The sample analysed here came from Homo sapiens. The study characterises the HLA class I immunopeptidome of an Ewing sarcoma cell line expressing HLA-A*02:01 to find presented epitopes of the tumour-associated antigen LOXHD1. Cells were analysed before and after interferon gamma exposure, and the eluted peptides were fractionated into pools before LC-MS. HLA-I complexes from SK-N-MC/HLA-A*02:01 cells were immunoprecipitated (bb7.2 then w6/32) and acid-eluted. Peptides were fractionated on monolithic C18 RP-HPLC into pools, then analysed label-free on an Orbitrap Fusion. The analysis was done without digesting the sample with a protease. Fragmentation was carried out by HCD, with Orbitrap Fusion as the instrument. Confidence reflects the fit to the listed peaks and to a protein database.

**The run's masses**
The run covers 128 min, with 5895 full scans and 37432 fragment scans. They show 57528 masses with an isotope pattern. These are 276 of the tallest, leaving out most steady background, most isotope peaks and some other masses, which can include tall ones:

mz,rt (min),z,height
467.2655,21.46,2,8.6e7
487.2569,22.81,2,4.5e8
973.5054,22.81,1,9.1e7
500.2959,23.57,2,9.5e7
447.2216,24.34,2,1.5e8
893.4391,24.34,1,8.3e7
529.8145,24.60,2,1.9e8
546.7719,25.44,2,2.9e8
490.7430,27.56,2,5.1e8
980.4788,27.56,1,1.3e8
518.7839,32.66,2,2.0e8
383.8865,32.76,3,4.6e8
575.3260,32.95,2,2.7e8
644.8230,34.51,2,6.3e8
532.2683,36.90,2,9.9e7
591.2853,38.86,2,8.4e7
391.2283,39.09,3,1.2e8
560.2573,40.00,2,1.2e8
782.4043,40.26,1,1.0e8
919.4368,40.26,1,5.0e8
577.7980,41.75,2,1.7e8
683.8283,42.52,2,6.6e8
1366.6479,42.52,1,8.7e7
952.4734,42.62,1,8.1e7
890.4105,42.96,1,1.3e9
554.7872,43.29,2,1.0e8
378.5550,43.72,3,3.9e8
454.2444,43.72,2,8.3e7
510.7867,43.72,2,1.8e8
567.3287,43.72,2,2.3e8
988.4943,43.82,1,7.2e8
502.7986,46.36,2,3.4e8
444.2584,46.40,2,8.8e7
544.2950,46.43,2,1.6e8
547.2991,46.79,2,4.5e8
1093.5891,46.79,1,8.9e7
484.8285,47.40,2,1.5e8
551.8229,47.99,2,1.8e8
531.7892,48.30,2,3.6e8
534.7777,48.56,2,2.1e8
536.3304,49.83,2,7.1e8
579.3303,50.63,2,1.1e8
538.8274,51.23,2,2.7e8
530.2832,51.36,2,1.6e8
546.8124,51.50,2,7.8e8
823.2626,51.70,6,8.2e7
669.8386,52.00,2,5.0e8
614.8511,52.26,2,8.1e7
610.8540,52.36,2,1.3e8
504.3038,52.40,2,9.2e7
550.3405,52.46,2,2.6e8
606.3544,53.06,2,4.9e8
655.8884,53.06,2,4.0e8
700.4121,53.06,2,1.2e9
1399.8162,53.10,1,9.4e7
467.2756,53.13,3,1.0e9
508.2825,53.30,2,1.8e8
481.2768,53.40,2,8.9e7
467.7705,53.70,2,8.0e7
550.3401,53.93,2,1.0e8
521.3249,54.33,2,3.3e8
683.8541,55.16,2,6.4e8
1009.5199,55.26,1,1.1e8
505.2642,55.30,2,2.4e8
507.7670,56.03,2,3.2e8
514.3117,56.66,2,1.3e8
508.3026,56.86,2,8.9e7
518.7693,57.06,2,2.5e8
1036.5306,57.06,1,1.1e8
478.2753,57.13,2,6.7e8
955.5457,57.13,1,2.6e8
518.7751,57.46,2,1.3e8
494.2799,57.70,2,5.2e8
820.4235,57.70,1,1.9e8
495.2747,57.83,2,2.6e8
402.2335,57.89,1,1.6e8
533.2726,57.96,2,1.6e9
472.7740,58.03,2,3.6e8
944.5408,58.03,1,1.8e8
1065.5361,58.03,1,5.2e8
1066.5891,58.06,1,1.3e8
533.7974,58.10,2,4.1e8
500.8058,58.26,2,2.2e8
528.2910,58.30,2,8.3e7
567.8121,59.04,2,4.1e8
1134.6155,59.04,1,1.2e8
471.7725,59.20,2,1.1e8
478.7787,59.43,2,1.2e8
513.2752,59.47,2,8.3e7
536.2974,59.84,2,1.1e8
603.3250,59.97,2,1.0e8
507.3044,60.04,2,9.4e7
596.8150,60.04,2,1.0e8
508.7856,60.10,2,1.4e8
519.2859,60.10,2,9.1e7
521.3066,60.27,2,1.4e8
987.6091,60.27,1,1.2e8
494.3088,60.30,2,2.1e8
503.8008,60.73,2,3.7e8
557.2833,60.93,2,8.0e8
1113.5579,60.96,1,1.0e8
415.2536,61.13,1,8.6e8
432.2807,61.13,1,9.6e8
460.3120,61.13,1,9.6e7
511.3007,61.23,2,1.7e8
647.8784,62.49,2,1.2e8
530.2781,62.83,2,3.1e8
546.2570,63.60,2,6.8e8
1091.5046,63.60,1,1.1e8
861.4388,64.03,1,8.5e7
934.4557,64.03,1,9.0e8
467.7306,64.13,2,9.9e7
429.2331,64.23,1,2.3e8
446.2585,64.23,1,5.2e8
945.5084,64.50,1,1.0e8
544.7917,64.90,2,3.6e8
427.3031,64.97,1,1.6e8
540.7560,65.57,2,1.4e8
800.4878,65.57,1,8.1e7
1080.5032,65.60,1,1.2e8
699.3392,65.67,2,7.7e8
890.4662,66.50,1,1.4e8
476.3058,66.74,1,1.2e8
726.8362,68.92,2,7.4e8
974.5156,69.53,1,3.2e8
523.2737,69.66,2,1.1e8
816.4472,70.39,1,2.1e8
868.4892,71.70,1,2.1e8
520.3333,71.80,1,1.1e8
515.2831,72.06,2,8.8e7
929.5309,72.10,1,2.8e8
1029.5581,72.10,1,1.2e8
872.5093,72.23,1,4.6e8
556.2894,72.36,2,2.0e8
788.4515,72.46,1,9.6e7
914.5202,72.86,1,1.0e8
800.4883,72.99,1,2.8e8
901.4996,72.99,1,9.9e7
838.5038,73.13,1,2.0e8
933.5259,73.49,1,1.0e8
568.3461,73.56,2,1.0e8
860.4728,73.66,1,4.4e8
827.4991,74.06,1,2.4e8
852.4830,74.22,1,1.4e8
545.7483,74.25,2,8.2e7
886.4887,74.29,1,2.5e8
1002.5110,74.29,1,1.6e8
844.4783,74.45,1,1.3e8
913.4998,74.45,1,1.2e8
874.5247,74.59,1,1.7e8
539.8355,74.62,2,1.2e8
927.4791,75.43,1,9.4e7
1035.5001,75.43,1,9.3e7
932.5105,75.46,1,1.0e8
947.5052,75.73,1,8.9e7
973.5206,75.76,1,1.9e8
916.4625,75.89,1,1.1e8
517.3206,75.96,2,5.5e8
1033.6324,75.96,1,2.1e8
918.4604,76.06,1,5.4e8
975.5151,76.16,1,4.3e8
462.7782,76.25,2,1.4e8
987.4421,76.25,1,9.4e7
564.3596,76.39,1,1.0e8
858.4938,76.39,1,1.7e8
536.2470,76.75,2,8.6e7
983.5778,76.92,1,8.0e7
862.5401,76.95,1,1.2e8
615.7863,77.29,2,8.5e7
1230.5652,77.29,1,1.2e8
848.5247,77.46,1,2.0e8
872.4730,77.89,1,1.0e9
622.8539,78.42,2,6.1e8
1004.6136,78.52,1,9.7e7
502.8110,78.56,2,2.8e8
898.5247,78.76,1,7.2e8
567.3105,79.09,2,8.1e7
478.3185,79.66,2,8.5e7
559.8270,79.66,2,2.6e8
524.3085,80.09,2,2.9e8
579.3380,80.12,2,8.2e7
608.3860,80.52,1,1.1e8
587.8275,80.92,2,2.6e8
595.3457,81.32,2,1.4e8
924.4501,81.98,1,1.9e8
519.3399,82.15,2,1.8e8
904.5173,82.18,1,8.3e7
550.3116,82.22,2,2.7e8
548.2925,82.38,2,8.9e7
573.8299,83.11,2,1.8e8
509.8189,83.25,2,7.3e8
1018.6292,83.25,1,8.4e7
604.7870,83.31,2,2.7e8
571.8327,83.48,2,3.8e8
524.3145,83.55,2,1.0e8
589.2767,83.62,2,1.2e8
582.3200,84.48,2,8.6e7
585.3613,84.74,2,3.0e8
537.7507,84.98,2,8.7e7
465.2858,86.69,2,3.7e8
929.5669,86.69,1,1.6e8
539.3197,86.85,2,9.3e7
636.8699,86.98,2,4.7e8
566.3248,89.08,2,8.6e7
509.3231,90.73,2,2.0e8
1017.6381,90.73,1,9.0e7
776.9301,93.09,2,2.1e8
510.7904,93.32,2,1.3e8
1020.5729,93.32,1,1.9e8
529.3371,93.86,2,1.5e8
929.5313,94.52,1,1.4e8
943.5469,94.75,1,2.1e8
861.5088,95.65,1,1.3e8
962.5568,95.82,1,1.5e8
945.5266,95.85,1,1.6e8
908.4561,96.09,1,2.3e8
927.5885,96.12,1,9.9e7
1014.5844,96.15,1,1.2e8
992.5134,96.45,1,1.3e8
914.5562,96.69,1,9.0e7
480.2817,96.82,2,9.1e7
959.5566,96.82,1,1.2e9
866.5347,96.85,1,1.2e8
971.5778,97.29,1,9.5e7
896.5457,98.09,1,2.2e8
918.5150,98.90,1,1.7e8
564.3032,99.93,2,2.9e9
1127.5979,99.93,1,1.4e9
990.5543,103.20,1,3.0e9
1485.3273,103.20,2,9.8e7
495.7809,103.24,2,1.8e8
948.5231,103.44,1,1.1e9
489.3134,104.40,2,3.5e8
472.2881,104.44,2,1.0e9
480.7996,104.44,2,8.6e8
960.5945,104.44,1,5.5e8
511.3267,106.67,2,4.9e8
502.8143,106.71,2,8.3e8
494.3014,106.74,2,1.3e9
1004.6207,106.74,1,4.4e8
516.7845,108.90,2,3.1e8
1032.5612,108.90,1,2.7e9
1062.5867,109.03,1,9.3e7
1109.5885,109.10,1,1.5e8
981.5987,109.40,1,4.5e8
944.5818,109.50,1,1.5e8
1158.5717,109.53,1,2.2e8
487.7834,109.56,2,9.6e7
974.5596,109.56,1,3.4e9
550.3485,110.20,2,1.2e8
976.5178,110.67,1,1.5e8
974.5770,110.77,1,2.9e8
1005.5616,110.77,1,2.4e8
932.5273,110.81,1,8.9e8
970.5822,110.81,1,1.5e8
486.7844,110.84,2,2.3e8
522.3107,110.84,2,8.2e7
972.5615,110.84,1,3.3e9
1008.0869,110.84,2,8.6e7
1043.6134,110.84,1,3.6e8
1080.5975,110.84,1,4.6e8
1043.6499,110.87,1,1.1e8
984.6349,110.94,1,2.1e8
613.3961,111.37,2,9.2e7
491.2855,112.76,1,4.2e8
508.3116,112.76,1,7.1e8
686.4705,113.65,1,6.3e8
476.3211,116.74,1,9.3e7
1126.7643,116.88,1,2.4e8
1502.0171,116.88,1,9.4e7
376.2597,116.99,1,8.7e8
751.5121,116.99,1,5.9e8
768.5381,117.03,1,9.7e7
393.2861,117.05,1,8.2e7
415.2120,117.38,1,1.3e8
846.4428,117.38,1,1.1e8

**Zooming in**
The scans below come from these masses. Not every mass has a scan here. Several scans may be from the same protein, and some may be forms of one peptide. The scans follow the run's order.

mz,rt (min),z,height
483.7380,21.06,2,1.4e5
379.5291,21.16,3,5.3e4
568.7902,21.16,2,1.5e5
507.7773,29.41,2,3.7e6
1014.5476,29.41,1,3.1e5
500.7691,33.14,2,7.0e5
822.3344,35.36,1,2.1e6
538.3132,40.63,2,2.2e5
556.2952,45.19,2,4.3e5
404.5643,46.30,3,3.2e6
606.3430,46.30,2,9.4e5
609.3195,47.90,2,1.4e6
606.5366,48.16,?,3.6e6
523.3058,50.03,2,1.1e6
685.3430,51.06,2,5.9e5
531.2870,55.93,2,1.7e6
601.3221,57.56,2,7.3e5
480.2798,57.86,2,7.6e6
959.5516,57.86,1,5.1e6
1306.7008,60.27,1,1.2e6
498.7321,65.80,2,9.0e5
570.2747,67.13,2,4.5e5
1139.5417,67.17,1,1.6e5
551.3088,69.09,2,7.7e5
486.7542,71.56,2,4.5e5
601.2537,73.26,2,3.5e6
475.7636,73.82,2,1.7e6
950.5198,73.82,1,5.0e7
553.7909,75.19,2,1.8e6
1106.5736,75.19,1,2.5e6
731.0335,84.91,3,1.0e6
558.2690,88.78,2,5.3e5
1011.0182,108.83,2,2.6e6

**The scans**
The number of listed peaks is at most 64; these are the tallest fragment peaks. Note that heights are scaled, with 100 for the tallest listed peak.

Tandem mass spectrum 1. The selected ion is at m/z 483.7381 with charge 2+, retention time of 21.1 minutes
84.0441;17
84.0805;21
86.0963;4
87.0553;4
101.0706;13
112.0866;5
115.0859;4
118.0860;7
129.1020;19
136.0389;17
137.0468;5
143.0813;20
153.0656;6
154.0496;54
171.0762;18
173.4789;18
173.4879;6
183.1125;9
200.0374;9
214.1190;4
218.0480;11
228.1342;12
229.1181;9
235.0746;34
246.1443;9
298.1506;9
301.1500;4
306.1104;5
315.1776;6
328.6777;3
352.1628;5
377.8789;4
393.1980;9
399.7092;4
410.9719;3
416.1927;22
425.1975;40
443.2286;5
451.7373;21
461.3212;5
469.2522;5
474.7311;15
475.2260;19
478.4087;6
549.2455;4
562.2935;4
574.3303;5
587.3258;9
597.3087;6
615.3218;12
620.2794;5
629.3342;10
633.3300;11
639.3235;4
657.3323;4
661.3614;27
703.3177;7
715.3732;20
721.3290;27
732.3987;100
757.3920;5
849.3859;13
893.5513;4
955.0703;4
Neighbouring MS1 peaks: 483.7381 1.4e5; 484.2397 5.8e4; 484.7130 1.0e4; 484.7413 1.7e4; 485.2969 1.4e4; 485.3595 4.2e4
Interpretation: SM[Oxidation]ASRATQV
ID confidence: almost certain
Annotation:
118.0860 y1
246.1443 y2
574.3303 y5
661.3614 y6
732.3987 y7
235.0746 b2
306.1104 b3
549.2455 b5
620.2794 b6
721.3290 b7
849.3859 b8
425.1975 b8(2+)
228.1342 y2-18
229.1181 y2-17
715.3732 y7-17
171.0762 b2-64
657.3323 b7-64
703.3177 b7-18
352.1628 b7-18(2+)
416.1927 b8-18(2+)
451.7373 p-64(2+)
474.7311 p-18(2+)
475.2260 p-17(2+)
301.1500 int ATQ
315.1776 int ASR
84.0441 immonium Q-17
101.0706 immonium Q
112.0866 immonium R-17

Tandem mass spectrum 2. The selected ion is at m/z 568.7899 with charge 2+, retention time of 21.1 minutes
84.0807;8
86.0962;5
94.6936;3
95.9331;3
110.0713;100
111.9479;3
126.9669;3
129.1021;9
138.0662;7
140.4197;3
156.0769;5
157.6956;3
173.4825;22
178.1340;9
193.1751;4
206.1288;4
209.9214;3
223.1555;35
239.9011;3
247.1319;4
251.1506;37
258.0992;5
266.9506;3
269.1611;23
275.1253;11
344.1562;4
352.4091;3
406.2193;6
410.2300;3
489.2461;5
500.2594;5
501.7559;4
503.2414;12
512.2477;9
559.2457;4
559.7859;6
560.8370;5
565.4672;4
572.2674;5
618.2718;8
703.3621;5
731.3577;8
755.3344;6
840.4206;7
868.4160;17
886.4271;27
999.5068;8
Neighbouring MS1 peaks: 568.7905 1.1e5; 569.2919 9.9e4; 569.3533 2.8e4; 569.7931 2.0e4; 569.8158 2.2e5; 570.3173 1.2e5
Interpretation: HLSQQHHHL
ID confidence: almost certain
Annotation:
269.1611 y2
406.2193 y3
886.4271 y7
999.5068 y8
500.2594 y8(2+)
251.1506 b2
731.3577 b6
868.4160 b7
503.2414 b8(2+)
223.1555 a2
703.3621 a6
840.4206 a7
559.7859 p-18(2+)
247.1319 int HH-28
275.1253 int HH
344.1562 int SQQ
86.0962 immonium L/I
110.0713 immonium H

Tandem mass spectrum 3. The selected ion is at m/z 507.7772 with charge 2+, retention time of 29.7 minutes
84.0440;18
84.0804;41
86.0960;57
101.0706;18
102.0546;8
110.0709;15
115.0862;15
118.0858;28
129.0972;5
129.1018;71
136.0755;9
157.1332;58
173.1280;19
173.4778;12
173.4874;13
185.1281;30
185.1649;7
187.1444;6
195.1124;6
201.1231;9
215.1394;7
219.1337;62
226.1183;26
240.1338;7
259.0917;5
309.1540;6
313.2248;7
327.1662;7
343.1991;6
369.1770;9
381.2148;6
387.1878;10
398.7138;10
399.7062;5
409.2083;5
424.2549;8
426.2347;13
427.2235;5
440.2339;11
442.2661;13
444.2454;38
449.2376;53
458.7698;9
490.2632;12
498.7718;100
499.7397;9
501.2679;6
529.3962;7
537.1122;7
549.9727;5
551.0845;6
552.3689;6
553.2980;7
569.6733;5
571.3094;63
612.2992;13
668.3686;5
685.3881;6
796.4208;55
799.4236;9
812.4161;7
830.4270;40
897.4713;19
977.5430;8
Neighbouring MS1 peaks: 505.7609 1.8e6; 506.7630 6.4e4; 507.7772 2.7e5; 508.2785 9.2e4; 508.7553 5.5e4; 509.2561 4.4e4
Interpretation: ALKEEPQTV
ID confidence: almost certain
Annotation:
118.0858 y1
219.1337 y2
444.2454 y4
830.4270 y7
185.1281 b2
313.2248 b3
442.2661 b4
571.3094 b5
668.3686 b6
796.4208 b7
398.7138 b7(2+)
897.4713 b8
449.2376 b8(2+)
201.1231 y2-18
426.2347 y4-18
427.2235 y4-17
812.4161 y7-18
424.2549 b4-18
553.2980 b5-18
440.2339 b8-18(2+)
157.1332 a2
498.7718 p-18(2+)
226.1183 int PQ
259.0917 int EE
309.1540 int PQT-18
327.1662 int PQT
369.1770 int KEE-18
387.1878 int KEE
84.0440 immonium E-18
84.0804 immonium K-17
86.0960 immonium L/I
101.0706 immonium Q
102.0546 immonium E

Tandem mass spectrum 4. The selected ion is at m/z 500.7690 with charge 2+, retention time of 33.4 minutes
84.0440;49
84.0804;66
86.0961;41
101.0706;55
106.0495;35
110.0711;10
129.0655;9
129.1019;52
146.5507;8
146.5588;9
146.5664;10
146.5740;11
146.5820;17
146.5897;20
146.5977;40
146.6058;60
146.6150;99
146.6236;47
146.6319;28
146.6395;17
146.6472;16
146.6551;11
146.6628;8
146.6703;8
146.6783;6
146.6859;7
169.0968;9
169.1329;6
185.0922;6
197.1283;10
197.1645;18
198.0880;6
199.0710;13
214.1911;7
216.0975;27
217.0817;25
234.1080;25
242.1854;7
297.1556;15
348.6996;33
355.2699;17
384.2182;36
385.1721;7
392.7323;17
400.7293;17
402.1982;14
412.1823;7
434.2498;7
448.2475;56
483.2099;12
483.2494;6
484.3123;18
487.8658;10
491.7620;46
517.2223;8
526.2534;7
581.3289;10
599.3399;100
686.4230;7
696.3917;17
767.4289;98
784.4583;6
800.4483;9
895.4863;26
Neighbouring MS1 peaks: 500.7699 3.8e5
Interpretation: KIIEDPAQS
ID confidence: almost certain
Annotation:
106.0495 y1
234.1080 y2
402.1982 y4
517.2223 y5
242.1854 b2
355.2699 b3
484.3123 b4
599.3399 b5
696.3917 b6
348.6996 b6(2+)
767.4289 b7
384.2182 b7(2+)
895.4863 b8
448.2475 b8(2+)
216.0975 y2-18
217.0817 y2-17
385.1721 y4-17
581.3289 b5-18
214.1911 a2
491.7620 p-18(2+)
169.0968 int PA
297.1556 int PAQ
412.1823 int DPAQ
84.0440 immonium E-18
84.0804 immonium K-17
86.0961 immonium L/I
101.0706 immonium Q

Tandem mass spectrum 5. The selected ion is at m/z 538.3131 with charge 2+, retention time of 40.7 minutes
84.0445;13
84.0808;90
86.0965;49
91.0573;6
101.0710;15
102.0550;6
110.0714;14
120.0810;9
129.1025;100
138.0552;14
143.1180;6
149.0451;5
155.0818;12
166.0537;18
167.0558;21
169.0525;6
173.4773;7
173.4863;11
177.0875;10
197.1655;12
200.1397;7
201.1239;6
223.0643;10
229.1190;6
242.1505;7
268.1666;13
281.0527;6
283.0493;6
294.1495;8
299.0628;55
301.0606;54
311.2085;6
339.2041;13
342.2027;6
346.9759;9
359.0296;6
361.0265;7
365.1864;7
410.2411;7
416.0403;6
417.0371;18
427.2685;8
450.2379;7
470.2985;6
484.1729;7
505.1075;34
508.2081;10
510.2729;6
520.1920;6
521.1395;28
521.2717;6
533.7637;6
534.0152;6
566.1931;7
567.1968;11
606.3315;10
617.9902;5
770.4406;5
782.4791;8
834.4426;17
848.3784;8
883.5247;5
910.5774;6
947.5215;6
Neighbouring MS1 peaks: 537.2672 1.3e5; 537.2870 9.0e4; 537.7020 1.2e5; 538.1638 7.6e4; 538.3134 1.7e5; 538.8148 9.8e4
Interpretation: KLLDLQAKM[Oxidation]
ID confidence: highly likely
Annotation:
166.0537 y1
294.1495 y2
365.1864 y3
606.3315 y5
834.4426 y7
947.5215 y8
470.2985 b4
782.4791 b7
910.5774 b8
102.0550 y1-64
770.4406 y7-64
883.5247 y8-64
84.0445 immonium Q-17
84.0808 immonium K-17
86.0965 immonium L/I
101.0710 immonium Q

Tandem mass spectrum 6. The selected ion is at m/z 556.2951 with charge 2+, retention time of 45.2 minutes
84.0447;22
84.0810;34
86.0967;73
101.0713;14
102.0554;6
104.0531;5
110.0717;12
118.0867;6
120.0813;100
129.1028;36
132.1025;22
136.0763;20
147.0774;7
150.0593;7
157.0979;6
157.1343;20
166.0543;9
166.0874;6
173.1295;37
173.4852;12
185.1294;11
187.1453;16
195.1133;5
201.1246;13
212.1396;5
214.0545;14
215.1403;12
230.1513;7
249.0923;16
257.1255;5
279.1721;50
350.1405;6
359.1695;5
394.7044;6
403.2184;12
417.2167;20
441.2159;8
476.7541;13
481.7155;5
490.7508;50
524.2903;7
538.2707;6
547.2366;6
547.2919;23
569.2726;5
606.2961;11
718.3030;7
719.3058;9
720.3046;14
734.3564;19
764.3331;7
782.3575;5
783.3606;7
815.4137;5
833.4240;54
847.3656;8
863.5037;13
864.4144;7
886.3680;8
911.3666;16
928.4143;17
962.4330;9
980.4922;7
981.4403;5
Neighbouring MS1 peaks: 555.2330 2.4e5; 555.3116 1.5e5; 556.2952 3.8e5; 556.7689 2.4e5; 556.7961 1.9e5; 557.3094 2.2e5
Interpretation: TM[Oxidation]TKQQVFL
ID confidence: almost certain
Annotation:
132.1025 y1
279.1721 y2
863.5037 y7
249.0923 b2
350.1405 b3
606.2961 b5
734.3564 b6
833.4240 b7
417.2167 b7(2+)
980.4922 b8
490.7508 b8(2+)
359.1695 b6-17(2+)
815.4137 b7-18
547.2919 p-18(2+)
212.1396 int TK-18
230.1513 int TK
257.1255 int QQ
84.0447 immonium Q-17
84.0810 immonium K-17
86.0967 immonium L/I
101.0713 immonium Q
104.0531 immonium M
120.0813 immonium F

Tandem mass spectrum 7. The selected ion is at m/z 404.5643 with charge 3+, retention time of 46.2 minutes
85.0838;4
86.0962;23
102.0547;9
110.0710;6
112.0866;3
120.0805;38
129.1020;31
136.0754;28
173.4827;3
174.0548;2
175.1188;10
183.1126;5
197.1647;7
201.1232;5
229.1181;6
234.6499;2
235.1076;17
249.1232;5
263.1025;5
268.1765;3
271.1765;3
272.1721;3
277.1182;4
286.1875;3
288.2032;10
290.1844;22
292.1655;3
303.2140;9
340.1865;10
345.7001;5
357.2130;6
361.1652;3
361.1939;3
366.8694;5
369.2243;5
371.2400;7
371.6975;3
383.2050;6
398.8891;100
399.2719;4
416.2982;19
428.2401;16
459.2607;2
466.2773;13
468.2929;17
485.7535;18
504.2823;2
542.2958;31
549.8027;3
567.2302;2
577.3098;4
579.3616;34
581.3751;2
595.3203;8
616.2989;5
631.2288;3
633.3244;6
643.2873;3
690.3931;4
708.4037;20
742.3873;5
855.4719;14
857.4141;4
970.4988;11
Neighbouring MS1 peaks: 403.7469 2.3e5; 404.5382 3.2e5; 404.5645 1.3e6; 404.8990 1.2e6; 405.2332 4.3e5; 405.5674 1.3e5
Interpretation: KLDFEYKRL
ID confidence: almost certain
Annotation:
288.2032 y2
416.2982 y3
579.3616 y4
290.1844 y4(2+)
708.4037 y5
855.4719 y6
428.2401 y6(2+)
970.4988 y7
485.7535 y7(2+)
542.2958 y8(2+)
357.2130 b3
504.2823 b4
633.3244 b5
271.1765 y2-17
399.2719 y3-17
690.3931 y5-18
345.7001 y5-18(2+)
340.1865 b3-17
616.2989 b5-17
398.8891 p-17(3+)
201.1232 int LD-28
229.1181 int LD
235.1076 int DF-28
249.1232 int FE-28
263.1025 int DF
277.1182 int FE
292.1655 int YK
577.3098 int EYKR
86.0962 immonium L/I
102.0547 immonium E
112.0866 immonium R-17
120.0805 immonium F
136.0754 immonium Y

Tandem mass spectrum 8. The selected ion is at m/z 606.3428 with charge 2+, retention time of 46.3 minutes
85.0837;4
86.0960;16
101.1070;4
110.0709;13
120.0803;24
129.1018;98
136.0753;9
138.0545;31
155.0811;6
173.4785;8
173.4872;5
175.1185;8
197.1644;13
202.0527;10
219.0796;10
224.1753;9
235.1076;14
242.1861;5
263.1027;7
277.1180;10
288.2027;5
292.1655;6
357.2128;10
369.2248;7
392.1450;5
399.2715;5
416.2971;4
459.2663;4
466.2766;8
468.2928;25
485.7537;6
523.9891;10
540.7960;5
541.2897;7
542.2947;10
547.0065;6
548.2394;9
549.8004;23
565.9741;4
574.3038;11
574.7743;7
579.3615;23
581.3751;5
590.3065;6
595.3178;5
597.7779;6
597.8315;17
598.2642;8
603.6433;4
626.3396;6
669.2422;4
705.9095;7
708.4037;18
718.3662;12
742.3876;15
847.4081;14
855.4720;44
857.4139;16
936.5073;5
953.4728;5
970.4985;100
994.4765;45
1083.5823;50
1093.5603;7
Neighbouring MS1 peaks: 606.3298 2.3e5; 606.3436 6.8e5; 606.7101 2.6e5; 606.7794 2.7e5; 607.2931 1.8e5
Same neutral mass as scan 7, at another charge and at about the same time. Shared peaks include scan 7's y2, y3, y4, y5, y6, y7, y7(2+) and y8(2+).
Interpretation: KLDFEYKRL
ID confidence: almost certain
Annotation:
288.2027 y2
416.2971 y3
579.3615 y4
708.4037 y5
855.4720 y6
970.4985 y7
485.7537 y7(2+)
1083.5823 y8
542.2947 y8(2+)
242.1861 b2
357.2128 b3
540.7960 b8(2+)
399.2715 y3-17
953.4728 y7-17
224.1753 b2-18
101.1070 a1
597.8315 p-17(2+)
235.1076 int DF-28
263.1027 int DF
277.1180 int FE
292.1655 int YK
392.1450 int DFE
86.0960 immonium L/I
120.0803 immonium F
136.0753 immonium Y

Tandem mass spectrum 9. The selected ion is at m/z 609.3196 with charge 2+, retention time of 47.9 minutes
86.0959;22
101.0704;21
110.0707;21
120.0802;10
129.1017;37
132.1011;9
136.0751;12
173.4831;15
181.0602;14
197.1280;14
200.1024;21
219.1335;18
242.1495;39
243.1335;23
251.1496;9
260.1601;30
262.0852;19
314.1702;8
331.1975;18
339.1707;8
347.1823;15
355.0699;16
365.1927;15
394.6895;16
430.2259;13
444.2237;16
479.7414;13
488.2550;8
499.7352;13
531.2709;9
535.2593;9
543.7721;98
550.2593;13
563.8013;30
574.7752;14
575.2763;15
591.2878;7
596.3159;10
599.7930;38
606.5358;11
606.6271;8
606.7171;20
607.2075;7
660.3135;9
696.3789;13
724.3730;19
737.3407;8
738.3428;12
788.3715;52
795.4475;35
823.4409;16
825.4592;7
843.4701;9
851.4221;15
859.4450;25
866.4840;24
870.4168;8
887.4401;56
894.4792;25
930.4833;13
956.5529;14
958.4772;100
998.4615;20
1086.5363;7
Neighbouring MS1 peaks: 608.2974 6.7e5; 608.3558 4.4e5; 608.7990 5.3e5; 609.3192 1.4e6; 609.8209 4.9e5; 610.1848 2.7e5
Interpretation: NM[Oxidation]LREQVAQL
ID confidence: almost certain
Annotation:
132.1011 y1
260.1601 y2
331.1975 y3
843.4701 y7
956.5529 y8
262.0852 b2
531.2709 b4
660.3135 b5
788.3715 b6
394.6895 b6(2+)
887.4401 b7
444.2237 b7(2+)
958.4772 b8
479.7414 b8(2+)
1086.5363 b9
543.7721 b9(2+)
242.1495 y2-18
243.1335 y2-17
314.1702 y3-17
825.4592 y7-18
596.3159 b5-64
724.3730 b6-64
823.4409 b7-64
870.4168 b7-17
894.4792 b8-64
535.2593 b9-17(2+)
859.4450 a7
930.4833 a8
200.1024 int AQ
86.0959 immonium L/I
101.0704 immonium Q

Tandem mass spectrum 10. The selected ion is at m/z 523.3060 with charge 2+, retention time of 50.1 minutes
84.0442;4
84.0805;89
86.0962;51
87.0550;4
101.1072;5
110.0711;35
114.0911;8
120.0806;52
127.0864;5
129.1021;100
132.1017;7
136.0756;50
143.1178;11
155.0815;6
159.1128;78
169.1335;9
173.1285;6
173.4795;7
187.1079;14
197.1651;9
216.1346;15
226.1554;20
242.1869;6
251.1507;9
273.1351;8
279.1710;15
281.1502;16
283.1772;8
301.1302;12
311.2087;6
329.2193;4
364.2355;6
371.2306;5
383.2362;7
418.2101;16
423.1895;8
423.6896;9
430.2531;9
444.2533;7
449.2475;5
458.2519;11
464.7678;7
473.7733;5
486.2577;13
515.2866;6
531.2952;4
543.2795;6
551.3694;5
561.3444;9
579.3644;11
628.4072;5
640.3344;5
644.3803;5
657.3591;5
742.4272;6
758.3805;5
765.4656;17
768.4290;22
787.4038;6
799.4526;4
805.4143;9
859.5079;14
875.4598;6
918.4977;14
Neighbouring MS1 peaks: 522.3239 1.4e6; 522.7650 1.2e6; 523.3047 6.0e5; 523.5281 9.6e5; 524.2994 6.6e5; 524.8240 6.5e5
Interpretation: SVSKLIHYV
ID confidence: almost certain
Annotation:
281.1502 y2
418.2101 y3
531.2952 y4
644.3803 y5
859.5079 y7
430.2531 y7(2+)
187.1079 b2
628.4072 b6
765.4656 b7
383.2362 b7(2+)
464.7678 b8(2+)
159.1128 a2
311.2087 int SKL-18
329.2193 int SKL
364.2355 int LIH
84.0805 immonium K-17
86.0962 immonium L/I
101.1072 immonium K
110.0711 immonium H
136.0756 immonium Y
Probably mixed in: KLEDGPKFL, 2+, precursor 523.80. Ions: y1 132.1017, b2 242.1869, y2 279.1710, b3 371.2306, b4 486.2577, b5 543.2795, y5 561.3444, b6 640.3344, b7 768.4290, y7 805.4143, y8 918.4977

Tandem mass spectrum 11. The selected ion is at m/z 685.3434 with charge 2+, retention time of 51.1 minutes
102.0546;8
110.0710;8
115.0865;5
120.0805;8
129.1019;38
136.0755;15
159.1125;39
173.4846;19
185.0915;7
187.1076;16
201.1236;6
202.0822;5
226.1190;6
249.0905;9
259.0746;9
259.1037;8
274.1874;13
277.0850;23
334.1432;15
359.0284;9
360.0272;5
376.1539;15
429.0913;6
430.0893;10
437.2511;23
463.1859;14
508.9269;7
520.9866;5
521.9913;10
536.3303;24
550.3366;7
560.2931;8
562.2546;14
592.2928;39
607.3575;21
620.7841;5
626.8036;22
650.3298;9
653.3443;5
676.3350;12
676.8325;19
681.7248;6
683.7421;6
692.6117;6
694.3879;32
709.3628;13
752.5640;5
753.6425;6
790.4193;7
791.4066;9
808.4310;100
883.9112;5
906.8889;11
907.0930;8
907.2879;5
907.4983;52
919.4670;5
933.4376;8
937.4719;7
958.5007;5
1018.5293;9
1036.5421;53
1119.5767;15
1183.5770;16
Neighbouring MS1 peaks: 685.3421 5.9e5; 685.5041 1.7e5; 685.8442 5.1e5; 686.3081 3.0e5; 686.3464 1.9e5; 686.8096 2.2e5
Interpretation: SVM[Oxidation]EVNSGIYRV
ID confidence: almost certain
Annotation:
274.1874 y2
437.2511 y3
550.3366 y4
607.3575 y5
694.3879 y6
808.4310 y7
907.4983 y8
1036.5421 y9
1183.5770 y10
592.2928 y10(2+)
187.1076 b2
334.1432 b3
463.1859 b4
562.2546 b5
933.4376 b9
626.8036 b11(2+)
790.4193 y7-18
791.4066 y7-17
1018.5293 y9-18
1119.5767 y10-64
560.2931 y10-64(2+)
159.1125 a2
653.3443 p-64(2+)
676.3350 p-18(2+)
676.8325 p-17(2+)
202.0822 int NS
249.0905 int M[Oxidation]E-28
259.0746 int M[Oxidation]E-18
259.1037 int NSG
277.0850 int M[Oxidation]E
376.1539 int VM[Oxidation]E
102.0546 immonium E
136.0755 immonium Y

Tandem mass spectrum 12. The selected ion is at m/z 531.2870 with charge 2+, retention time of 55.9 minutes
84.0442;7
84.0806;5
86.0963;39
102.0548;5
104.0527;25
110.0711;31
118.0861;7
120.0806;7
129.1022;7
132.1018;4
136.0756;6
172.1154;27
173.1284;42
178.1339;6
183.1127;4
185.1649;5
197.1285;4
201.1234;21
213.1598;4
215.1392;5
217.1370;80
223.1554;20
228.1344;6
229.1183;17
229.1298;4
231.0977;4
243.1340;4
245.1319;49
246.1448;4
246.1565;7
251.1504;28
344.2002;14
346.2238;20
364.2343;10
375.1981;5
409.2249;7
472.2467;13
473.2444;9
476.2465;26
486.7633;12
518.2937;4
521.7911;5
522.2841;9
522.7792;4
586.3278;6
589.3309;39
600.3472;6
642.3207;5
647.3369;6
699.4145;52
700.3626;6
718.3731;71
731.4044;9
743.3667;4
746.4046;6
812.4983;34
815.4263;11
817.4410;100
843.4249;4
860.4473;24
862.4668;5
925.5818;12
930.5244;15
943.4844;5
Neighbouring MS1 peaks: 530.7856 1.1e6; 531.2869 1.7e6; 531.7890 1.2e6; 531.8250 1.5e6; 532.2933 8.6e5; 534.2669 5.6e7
Interpretation: MLVEITERA
ID confidence: almost certain
Annotation:
246.1565 y2
375.1981 y3
476.2465 y4
589.3309 y5
718.3731 y6
817.4410 y7
409.2249 y7(2+)
930.5244 y8
245.1319 b2
344.2002 b3
473.2444 b4
586.3278 b5
486.7633 b8(2+)
229.1298 y2-17
700.3626 y6-18
217.1370 a2
522.2841 p-18(2+)
522.7792 p-17(2+)
185.1649 int LV-28
197.1285 int IT-18
201.1234 int VE-28
213.1598 int LV
215.1392 int IT
229.1183 int VE
231.0977 int TE
243.1340 int EI
84.0442 immonium E-18
86.0963 immonium L/I
102.0548 immonium E
104.0527 immonium M

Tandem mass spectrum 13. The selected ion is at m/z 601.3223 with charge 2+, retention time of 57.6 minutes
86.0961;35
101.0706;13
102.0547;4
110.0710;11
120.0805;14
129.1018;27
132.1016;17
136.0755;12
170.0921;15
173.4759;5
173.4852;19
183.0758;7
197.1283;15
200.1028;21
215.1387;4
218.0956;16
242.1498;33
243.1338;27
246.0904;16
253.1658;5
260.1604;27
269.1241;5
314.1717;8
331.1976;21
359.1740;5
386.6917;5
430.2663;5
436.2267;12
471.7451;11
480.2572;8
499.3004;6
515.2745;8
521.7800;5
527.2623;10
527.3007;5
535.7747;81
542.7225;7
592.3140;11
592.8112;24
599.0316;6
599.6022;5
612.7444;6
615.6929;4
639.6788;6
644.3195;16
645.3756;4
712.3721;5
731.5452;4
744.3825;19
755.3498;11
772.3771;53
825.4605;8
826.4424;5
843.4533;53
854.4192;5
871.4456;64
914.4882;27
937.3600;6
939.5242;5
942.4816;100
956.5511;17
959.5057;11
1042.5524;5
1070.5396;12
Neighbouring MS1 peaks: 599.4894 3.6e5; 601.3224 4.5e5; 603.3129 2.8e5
Relative to scan 9, this peptide measures about 15.99 Da lighter. Recurring here: that scan's y1, y2, y3 and y8. Moved by the same mass, divided by the ion's charge: scan 9's b2 to 246.0904, b4 to 515.2745, b5 to 644.3195, b6 to 772.3771, b6(2+) to 386.6917.
Interpretation: NMLREQVAQL
ID confidence: almost certain
Annotation:
132.1016 y1
260.1604 y2
331.1976 y3
430.2663 y4
956.5511 y8
246.0904 b2
359.1740 b3
515.2745 b4
644.3195 b5
772.3771 b6
386.6917 b6(2+)
871.4456 b7
436.2267 b7(2+)
942.4816 b8
471.7451 b8(2+)
1070.5396 b9
535.7747 b9(2+)
242.1498 y2-18
243.1338 y2-17
314.1717 y3-17
825.4605 y7-18
826.4424 y7-17
939.5242 y8-17
755.3498 b6-17
854.4192 b7-17
527.2623 b9-17(2+)
218.0956 a2
744.3825 a6
843.4533 a7
914.4882 a8
1042.5524 a9
592.3140 p-18(2+)
592.8112 p-17(2+)
200.1028 int AQ
86.0961 immonium L/I
101.0706 immonium Q
102.0547 immonium E

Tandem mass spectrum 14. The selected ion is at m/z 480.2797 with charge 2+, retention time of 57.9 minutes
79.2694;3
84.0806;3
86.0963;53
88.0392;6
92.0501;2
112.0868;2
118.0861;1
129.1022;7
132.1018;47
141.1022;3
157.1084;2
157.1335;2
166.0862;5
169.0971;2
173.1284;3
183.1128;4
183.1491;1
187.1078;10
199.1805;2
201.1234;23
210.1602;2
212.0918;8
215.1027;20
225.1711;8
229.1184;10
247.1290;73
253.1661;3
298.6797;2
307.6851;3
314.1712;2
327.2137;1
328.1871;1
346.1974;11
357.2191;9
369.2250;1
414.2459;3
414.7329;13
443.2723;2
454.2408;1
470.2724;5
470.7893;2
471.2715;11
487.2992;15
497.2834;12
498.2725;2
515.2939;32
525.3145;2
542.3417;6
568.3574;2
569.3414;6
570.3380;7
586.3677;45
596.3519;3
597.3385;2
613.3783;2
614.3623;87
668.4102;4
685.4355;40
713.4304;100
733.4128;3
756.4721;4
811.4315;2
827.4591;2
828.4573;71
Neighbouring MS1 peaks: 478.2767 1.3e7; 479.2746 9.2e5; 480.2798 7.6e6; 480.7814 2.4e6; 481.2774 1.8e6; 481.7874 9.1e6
Interpretation: RLGSTVVDL
ID confidence: almost certain
Annotation:
132.1018 y1
247.1290 y2
346.1974 y3
327.2137 b3
414.2459 b4
515.2939 b5
614.3623 b6
307.6851 b6(2+)
713.4304 b7
357.2191 b7(2+)
828.4573 b8
414.7329 b8(2+)
229.1184 y2-18
328.1871 y3-18
253.1661 b2-17
497.2834 b5-18
498.2725 b5-17
596.3519 b6-18
597.3385 b6-17
298.6797 b6-18(2+)
811.4315 b8-17
487.2992 a5
586.3677 a6
685.4355 a7
471.2715 p-18(2+)
173.1284 int TV-28
183.1128 int TV-18
187.1078 int VD-28
201.1234 int TV
215.1027 int VD
314.1712 int VVD
86.0963 immonium L/I
88.0392 immonium D
112.0868 immonium R-17

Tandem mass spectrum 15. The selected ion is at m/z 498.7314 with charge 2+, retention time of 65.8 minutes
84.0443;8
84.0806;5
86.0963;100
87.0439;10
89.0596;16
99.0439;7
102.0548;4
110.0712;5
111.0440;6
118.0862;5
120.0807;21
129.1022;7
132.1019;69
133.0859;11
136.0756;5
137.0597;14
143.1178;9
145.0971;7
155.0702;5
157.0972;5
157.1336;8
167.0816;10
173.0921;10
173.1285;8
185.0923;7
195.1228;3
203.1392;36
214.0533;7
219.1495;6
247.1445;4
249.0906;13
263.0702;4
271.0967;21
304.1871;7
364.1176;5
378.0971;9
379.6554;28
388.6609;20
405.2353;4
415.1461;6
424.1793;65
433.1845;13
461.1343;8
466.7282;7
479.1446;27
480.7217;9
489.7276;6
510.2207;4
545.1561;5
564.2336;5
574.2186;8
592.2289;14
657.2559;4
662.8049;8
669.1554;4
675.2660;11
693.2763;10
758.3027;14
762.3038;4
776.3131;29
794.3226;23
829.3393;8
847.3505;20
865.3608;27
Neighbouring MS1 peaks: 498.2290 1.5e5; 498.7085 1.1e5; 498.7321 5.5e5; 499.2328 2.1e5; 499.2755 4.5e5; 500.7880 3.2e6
Interpretation: TM[Oxidation]DDLTTAL
ID confidence: almost certain
Annotation:
132.1019 y1
203.1392 y2
304.1871 y3
405.2353 y4
249.0906 b2
364.1176 b3
479.1446 b4
592.2289 b5
693.2763 b6
794.3226 b7
865.3608 b8
185.0923 b2-64
415.1461 b4-64
461.1343 b4-18
574.2186 b5-18
675.2660 b6-18
776.3131 b7-18
847.3505 b8-18
564.2336 a5
489.7276 p-18(2+)
145.0971 int TA-28
173.0921 int TA
263.0702 int M[Oxidation]D
378.0971 int M[Oxidation]DD
86.0963 immonium L/I

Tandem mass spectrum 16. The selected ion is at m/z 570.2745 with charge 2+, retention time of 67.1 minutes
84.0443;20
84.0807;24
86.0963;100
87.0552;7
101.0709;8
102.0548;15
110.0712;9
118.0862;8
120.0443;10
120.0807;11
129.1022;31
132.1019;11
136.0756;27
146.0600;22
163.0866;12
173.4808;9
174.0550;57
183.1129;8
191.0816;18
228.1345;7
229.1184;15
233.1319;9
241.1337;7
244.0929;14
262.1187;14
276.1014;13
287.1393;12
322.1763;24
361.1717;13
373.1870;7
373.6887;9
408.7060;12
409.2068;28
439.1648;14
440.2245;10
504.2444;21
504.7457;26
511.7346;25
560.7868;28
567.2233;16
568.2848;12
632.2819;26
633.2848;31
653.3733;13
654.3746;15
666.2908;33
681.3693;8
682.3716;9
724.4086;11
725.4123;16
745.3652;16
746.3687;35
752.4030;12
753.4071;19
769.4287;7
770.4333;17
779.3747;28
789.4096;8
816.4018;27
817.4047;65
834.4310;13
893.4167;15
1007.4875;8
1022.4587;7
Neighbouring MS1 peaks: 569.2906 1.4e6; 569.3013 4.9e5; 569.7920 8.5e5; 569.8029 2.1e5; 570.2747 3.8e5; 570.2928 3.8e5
Interpretation: M[Oxidation]QYQVLNEV
ID confidence: almost certain
Annotation:
118.0862 y1
361.1717 y3
276.1014 b2
439.1648 b3
567.2233 b4
666.2908 b5
779.3747 b6
893.4167 b7
1022.4587 b8
229.1184 y2-18
84.0443 immonium E-18
86.0963 immonium L/I
87.0552 immonium N
101.0709 immonium Q
102.0548 immonium E
136.0756 immonium Y

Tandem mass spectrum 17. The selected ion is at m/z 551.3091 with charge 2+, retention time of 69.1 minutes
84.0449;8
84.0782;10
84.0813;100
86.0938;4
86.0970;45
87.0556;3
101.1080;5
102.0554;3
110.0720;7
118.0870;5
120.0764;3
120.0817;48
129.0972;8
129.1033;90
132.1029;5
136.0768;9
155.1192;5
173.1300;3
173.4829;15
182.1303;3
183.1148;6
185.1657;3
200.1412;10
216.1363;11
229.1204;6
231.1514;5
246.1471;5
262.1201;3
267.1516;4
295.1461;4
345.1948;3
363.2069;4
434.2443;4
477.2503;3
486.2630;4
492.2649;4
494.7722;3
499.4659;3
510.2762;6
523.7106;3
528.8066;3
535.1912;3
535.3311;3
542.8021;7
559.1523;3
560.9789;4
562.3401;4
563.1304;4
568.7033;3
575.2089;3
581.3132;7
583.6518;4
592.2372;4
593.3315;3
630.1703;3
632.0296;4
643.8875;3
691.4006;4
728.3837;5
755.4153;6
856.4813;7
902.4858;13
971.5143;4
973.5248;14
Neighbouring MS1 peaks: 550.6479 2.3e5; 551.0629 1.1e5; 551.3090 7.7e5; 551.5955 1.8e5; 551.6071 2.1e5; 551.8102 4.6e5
Interpretation: KAFSKFFNL
ID confidence: almost certain
Annotation:
132.1029 y1
246.1471 y2
755.4153 y6
902.4858 y7
973.5248 y8
200.1412 b2
434.2443 b4
562.3401 b5
856.4813 b7
229.1204 y2-17
182.1303 b2-18
183.1148 b2-17
691.4006 b6-18
477.2503 b8-17(2+)
101.1080 a1
542.8021 p-17(2+)
345.1948 int FSK-18
363.2069 int FSK
510.2762 int FSKF
84.0813 immonium K-17
86.0970 immonium L/I
87.0556 immonium N
120.0817 immonium F

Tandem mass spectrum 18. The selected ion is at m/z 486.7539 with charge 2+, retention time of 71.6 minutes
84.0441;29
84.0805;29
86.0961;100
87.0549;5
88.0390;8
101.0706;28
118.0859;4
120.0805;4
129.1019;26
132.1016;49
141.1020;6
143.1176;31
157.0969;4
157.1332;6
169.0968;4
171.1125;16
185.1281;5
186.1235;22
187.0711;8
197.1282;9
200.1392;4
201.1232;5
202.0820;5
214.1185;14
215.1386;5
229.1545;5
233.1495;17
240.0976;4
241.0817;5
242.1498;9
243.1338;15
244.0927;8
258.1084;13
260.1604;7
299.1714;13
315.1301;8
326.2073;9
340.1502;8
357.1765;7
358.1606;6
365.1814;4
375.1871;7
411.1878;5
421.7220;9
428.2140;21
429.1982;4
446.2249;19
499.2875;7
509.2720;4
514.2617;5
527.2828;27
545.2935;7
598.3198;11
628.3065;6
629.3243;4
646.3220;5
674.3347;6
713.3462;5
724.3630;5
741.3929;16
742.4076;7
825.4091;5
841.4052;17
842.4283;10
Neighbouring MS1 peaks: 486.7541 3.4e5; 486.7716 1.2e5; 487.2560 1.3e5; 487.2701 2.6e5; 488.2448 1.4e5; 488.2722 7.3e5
Interpretation: GLQEVADQL
ID confidence: almost certain
Annotation:
132.1016 y1
260.1604 y2
375.1871 y3
446.2249 y4
545.2935 y5
674.3347 y6
171.1125 b2
299.1714 b3
428.2140 b4
527.2828 b5
598.3198 b6
713.3462 b7
841.4052 b8
242.1498 y2-18
243.1338 y2-17
357.1765 y3-18
358.1606 y3-17
429.1982 y4-17
411.1878 b4-17
509.2720 b5-18
143.1176 a2
499.2875 a5
187.0711 int AD
240.0976 int QE-18
244.0927 int DQ
258.1084 int QE
315.1301 int ADQ
84.0441 immonium E-18
86.0961 immonium L/I
88.0390 immonium D
101.0706 immonium Q

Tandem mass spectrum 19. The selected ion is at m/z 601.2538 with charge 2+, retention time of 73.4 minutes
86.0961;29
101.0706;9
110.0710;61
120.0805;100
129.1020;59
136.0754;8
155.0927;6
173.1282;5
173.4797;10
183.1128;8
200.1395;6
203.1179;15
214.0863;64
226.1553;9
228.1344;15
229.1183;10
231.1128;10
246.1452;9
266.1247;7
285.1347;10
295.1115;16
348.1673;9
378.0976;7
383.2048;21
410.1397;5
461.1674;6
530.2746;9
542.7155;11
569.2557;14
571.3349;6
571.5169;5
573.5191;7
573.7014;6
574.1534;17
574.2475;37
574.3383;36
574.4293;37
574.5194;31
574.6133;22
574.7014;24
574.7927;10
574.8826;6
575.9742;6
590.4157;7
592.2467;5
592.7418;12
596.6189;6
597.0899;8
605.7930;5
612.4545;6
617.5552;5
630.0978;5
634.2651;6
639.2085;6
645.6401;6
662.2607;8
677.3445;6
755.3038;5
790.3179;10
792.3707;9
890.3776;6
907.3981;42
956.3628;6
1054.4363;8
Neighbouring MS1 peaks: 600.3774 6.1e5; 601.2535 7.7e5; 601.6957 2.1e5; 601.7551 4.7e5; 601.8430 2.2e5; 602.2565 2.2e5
Interpretation: FM[Oxidation]DDFFHQV
ID confidence: almost certain
Annotation:
246.1452 y2
383.2048 y3
530.2746 y4
677.3445 y5
792.3707 y6
907.3981 y7
1054.4363 y8
295.1115 b2
410.1397 b3
956.3628 b7
542.7155 b8(2+)
228.1344 y2-18
229.1183 y2-17
890.3776 y7-17
231.1128 b2-64
461.1674 b4-64
755.3038 b6-64
569.2557 p-64(2+)
592.2467 p-18(2+)
592.7418 p-17(2+)
378.0976 int M[Oxidation]DD
101.0706 immonium Q
110.0710 immonium H
120.0805 immonium F

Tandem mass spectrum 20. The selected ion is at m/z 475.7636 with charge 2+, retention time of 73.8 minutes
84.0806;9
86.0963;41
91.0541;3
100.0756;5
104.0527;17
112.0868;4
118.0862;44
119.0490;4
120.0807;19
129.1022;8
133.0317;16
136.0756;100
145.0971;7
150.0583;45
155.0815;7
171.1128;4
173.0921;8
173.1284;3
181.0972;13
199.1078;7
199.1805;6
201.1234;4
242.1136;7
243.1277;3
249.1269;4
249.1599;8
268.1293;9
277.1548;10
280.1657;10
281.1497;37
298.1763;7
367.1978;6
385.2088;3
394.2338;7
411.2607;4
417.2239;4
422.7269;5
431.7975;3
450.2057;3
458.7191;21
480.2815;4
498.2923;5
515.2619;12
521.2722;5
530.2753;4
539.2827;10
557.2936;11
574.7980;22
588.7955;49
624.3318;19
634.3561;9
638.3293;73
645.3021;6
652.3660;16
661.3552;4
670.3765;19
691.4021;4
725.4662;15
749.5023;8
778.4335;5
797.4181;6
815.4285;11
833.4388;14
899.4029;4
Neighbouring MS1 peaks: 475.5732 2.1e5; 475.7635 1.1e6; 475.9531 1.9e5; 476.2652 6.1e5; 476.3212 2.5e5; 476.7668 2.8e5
Interpretation: ATSPTVLYV
ID confidence: almost certain
Annotation:
118.0862 y1
281.1497 y2
394.2338 y3
691.4021 y6
778.4335 y7
173.0921 b2
557.2936 b6
670.3765 b7
833.4388 b8
100.0756 y1-18
155.0815 b2-18
242.1136 b3-18
539.2827 b6-18
652.3660 b7-18
815.4285 b8-18
145.0971 a2
171.1128 int PT-28
173.1284 int TV-28
181.0972 int PT-18
199.1078 int PT
201.1234 int TV
249.1599 int LY-28
277.1548 int LY
280.1657 int PTV-18
298.1763 int PTV
385.2088 int SPTV
411.2607 int PTVL
86.0963 immonium L/I
136.0756 immonium Y

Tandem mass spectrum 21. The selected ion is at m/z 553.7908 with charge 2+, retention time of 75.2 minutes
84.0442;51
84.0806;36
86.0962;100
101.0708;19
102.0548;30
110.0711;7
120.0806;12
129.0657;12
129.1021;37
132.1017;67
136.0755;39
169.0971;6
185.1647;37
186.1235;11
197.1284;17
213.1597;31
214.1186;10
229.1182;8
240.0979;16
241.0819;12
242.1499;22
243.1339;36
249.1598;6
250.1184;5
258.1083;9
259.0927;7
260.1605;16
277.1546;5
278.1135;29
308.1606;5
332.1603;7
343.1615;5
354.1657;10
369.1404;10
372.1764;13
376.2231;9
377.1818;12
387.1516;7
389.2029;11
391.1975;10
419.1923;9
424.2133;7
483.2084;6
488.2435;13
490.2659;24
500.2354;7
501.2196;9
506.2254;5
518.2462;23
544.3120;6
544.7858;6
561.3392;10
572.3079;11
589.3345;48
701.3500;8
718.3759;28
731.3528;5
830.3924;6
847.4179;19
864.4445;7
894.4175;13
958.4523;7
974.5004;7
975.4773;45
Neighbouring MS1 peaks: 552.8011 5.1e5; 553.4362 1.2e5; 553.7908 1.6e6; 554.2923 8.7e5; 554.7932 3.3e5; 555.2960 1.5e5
Interpretation: VLYNVEEQL
ID confidence: almost certain
Annotation:
132.1017 y1
260.1605 y2
389.2029 y3
518.2462 y4
731.3528 y6
894.4175 y7
213.1597 b2
376.2231 b3
490.2659 b4
589.3345 b5
718.3759 b6
847.4179 b7
975.4773 b8
242.1499 y2-18
243.1339 y2-17
372.1764 y3-17
500.2354 y4-18
501.2196 y4-17
572.3079 b5-17
701.3500 b6-17
830.3924 b7-17
958.4523 b8-17
185.1647 a2
561.3392 a5
544.7858 p-18(2+)
186.1235 int NV-28
214.1186 int NV
229.1182 int VE
240.0979 int EQ-18
241.0819 int EE-18
249.1598 int LY-28
250.1184 int YN-28
258.1083 int EQ
259.0927 int EE
277.1546 int LY
278.1135 int YN
343.1615 int NVE
369.1404 int EEQ-18
377.1818 int YNV
387.1516 int EEQ
391.1975 int LYN
506.2254 int YNVE
84.0442 immonium E-18
86.0962 immonium L/I
101.0708 immonium Q
102.0548 immonium E
136.0755 immonium Y

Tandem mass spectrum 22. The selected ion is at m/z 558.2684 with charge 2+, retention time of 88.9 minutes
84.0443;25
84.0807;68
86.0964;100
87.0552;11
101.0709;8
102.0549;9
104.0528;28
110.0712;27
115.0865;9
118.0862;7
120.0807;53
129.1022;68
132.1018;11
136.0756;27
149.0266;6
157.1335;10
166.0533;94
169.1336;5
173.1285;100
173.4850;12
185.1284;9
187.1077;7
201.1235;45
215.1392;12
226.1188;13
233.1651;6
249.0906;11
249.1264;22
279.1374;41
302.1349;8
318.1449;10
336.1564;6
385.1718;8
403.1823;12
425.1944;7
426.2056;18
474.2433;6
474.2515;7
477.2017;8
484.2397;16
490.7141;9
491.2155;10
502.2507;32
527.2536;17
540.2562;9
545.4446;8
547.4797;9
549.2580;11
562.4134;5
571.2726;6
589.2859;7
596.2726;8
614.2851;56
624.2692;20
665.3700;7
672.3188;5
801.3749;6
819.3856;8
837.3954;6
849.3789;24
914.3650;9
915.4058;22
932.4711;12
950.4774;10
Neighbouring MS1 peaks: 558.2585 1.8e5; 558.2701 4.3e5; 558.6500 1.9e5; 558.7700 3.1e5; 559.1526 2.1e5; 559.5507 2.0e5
Interpretation: SLSDVSTFLM[Oxidation]
ID confidence: almost certain
Annotation:
166.0533 y1
279.1374 y2
426.2056 y3
527.2536 y4
614.2851 y5
915.4058 y8
201.1235 b2
403.1823 b4
502.2507 b5
589.2859 b6
837.3954 b8
950.4774 b9
102.0549 y1-64
215.1392 y2-64
596.2726 y5-18
385.1718 b4-18
484.2397 b5-18
571.2726 b6-18
672.3188 b7-18
819.3856 b8-18
932.4711 b9-18
173.1285 a2
549.2580 p-18(2+)
187.1077 int VS
302.1349 int SDV
318.1449 int STF-18
336.1564 int STF
86.0964 immonium L/I
104.0528 immonium M
120.0807 immonium F

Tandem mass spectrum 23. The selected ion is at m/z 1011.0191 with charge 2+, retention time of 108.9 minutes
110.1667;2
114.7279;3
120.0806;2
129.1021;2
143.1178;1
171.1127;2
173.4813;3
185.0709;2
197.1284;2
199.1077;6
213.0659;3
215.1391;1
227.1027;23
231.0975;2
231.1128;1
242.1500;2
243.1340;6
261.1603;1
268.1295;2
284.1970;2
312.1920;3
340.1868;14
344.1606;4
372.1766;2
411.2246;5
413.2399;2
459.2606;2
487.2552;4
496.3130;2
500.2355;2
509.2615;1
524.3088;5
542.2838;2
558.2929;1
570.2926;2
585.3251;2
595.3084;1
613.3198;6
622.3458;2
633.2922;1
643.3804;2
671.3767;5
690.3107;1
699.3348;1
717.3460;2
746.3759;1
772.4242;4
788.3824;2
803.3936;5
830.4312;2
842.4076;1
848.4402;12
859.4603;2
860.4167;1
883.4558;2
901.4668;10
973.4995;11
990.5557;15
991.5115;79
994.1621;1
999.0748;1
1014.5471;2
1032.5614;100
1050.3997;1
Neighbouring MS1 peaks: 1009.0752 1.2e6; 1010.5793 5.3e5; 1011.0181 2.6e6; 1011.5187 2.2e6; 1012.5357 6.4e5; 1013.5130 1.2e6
Interpretation: no confident match

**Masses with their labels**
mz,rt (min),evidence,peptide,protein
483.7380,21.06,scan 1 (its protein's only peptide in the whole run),SM[Oxidation]ASRATQV,ZBTB5 (rests on one peptide)
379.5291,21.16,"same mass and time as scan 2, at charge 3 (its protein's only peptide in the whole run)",HLSQQHHHL,RBM27 (rests on one peptide)
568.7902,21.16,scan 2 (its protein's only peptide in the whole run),HLSQQHHHL,RBM27 (rests on one peptide)
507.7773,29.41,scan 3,ALKEEPQTV,JUN
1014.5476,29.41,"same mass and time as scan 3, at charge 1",ALKEEPQTV,JUN
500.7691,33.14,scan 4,KIIEDPAQS,EML1
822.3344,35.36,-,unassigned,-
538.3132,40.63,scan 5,KLLDLQAKM[Oxidation],CENPI
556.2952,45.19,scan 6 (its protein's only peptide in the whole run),TM[Oxidation]TKQQVFL,MGME1 (rests on one peptide)
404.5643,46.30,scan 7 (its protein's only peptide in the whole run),KLDFEYKRL,HOOK3 (rests on one peptide)
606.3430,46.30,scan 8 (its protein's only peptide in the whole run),KLDFEYKRL,HOOK3 (rests on one peptide)
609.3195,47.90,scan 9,NM[Oxidation]LREQVAQL,JUN
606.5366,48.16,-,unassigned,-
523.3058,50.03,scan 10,SVSKLIHYV,CENPI
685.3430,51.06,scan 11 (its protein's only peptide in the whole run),SVM[Oxidation]EVNSGIYRV,HSPA14 (rests on one peptide)
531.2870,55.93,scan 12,MLVEITERA,OSGEP
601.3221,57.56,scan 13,NMLREQVAQL,JUN
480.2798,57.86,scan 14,RLGSTVVDL,YRDC
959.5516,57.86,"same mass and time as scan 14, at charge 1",RLGSTVVDL,YRDC
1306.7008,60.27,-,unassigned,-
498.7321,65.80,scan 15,TM[Oxidation]DDLTTAL,BCAT1
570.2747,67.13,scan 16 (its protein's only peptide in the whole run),M[Oxidation]QYQVLNEV,NADK (rests on one peptide)
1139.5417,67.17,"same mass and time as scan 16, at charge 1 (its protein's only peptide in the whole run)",M[Oxidation]QYQVLNEV,NADK (rests on one peptide)
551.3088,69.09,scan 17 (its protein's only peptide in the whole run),KAFSKFFNL,ZNF596 (rests on one peptide)
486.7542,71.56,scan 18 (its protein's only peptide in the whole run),GLQEVADQL,CNOT8 (rests on one peptide)
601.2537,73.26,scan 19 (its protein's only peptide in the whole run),FM[Oxidation]DDFFHQV,STX2 (rests on one peptide)
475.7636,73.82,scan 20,ATSPTVLYV,OSGEP
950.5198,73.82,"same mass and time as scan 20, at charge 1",ATSPTVLYV,OSGEP
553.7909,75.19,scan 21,VLYNVEEQL,EML1
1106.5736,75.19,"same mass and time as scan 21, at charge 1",VLYNVEEQL,EML1
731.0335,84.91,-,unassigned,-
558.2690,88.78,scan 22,SLSDVSTFLM[Oxidation],TARBP1
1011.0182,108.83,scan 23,unassigned,-

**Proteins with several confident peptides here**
- Scans 3, 9 and 13: 2 peptides of Transcription factor Jun (JUN, P05412). These scans cover residues 224-232 and 299-308 of its 331 residues.
- Scans 4 and 21: 2 peptides of Echinoderm microtubule-associated protein-like 1 (EML1, O00423). These scans cover residues 255-263 and 581-589 of its 815 residues.
- Scans 5 and 10: 2 peptides of Centromere protein I (CENPI, Q92674). These scans cover residues 221-229 and 532-540 of its 756 residues.
- Scans 12 and 20: 2 peptides of tRNA N6-adenosine threonylcarbamoyltransferase (OSGEP, Q9NPF4). These scans cover residues 123-131 and 240-248 of its 335 residues.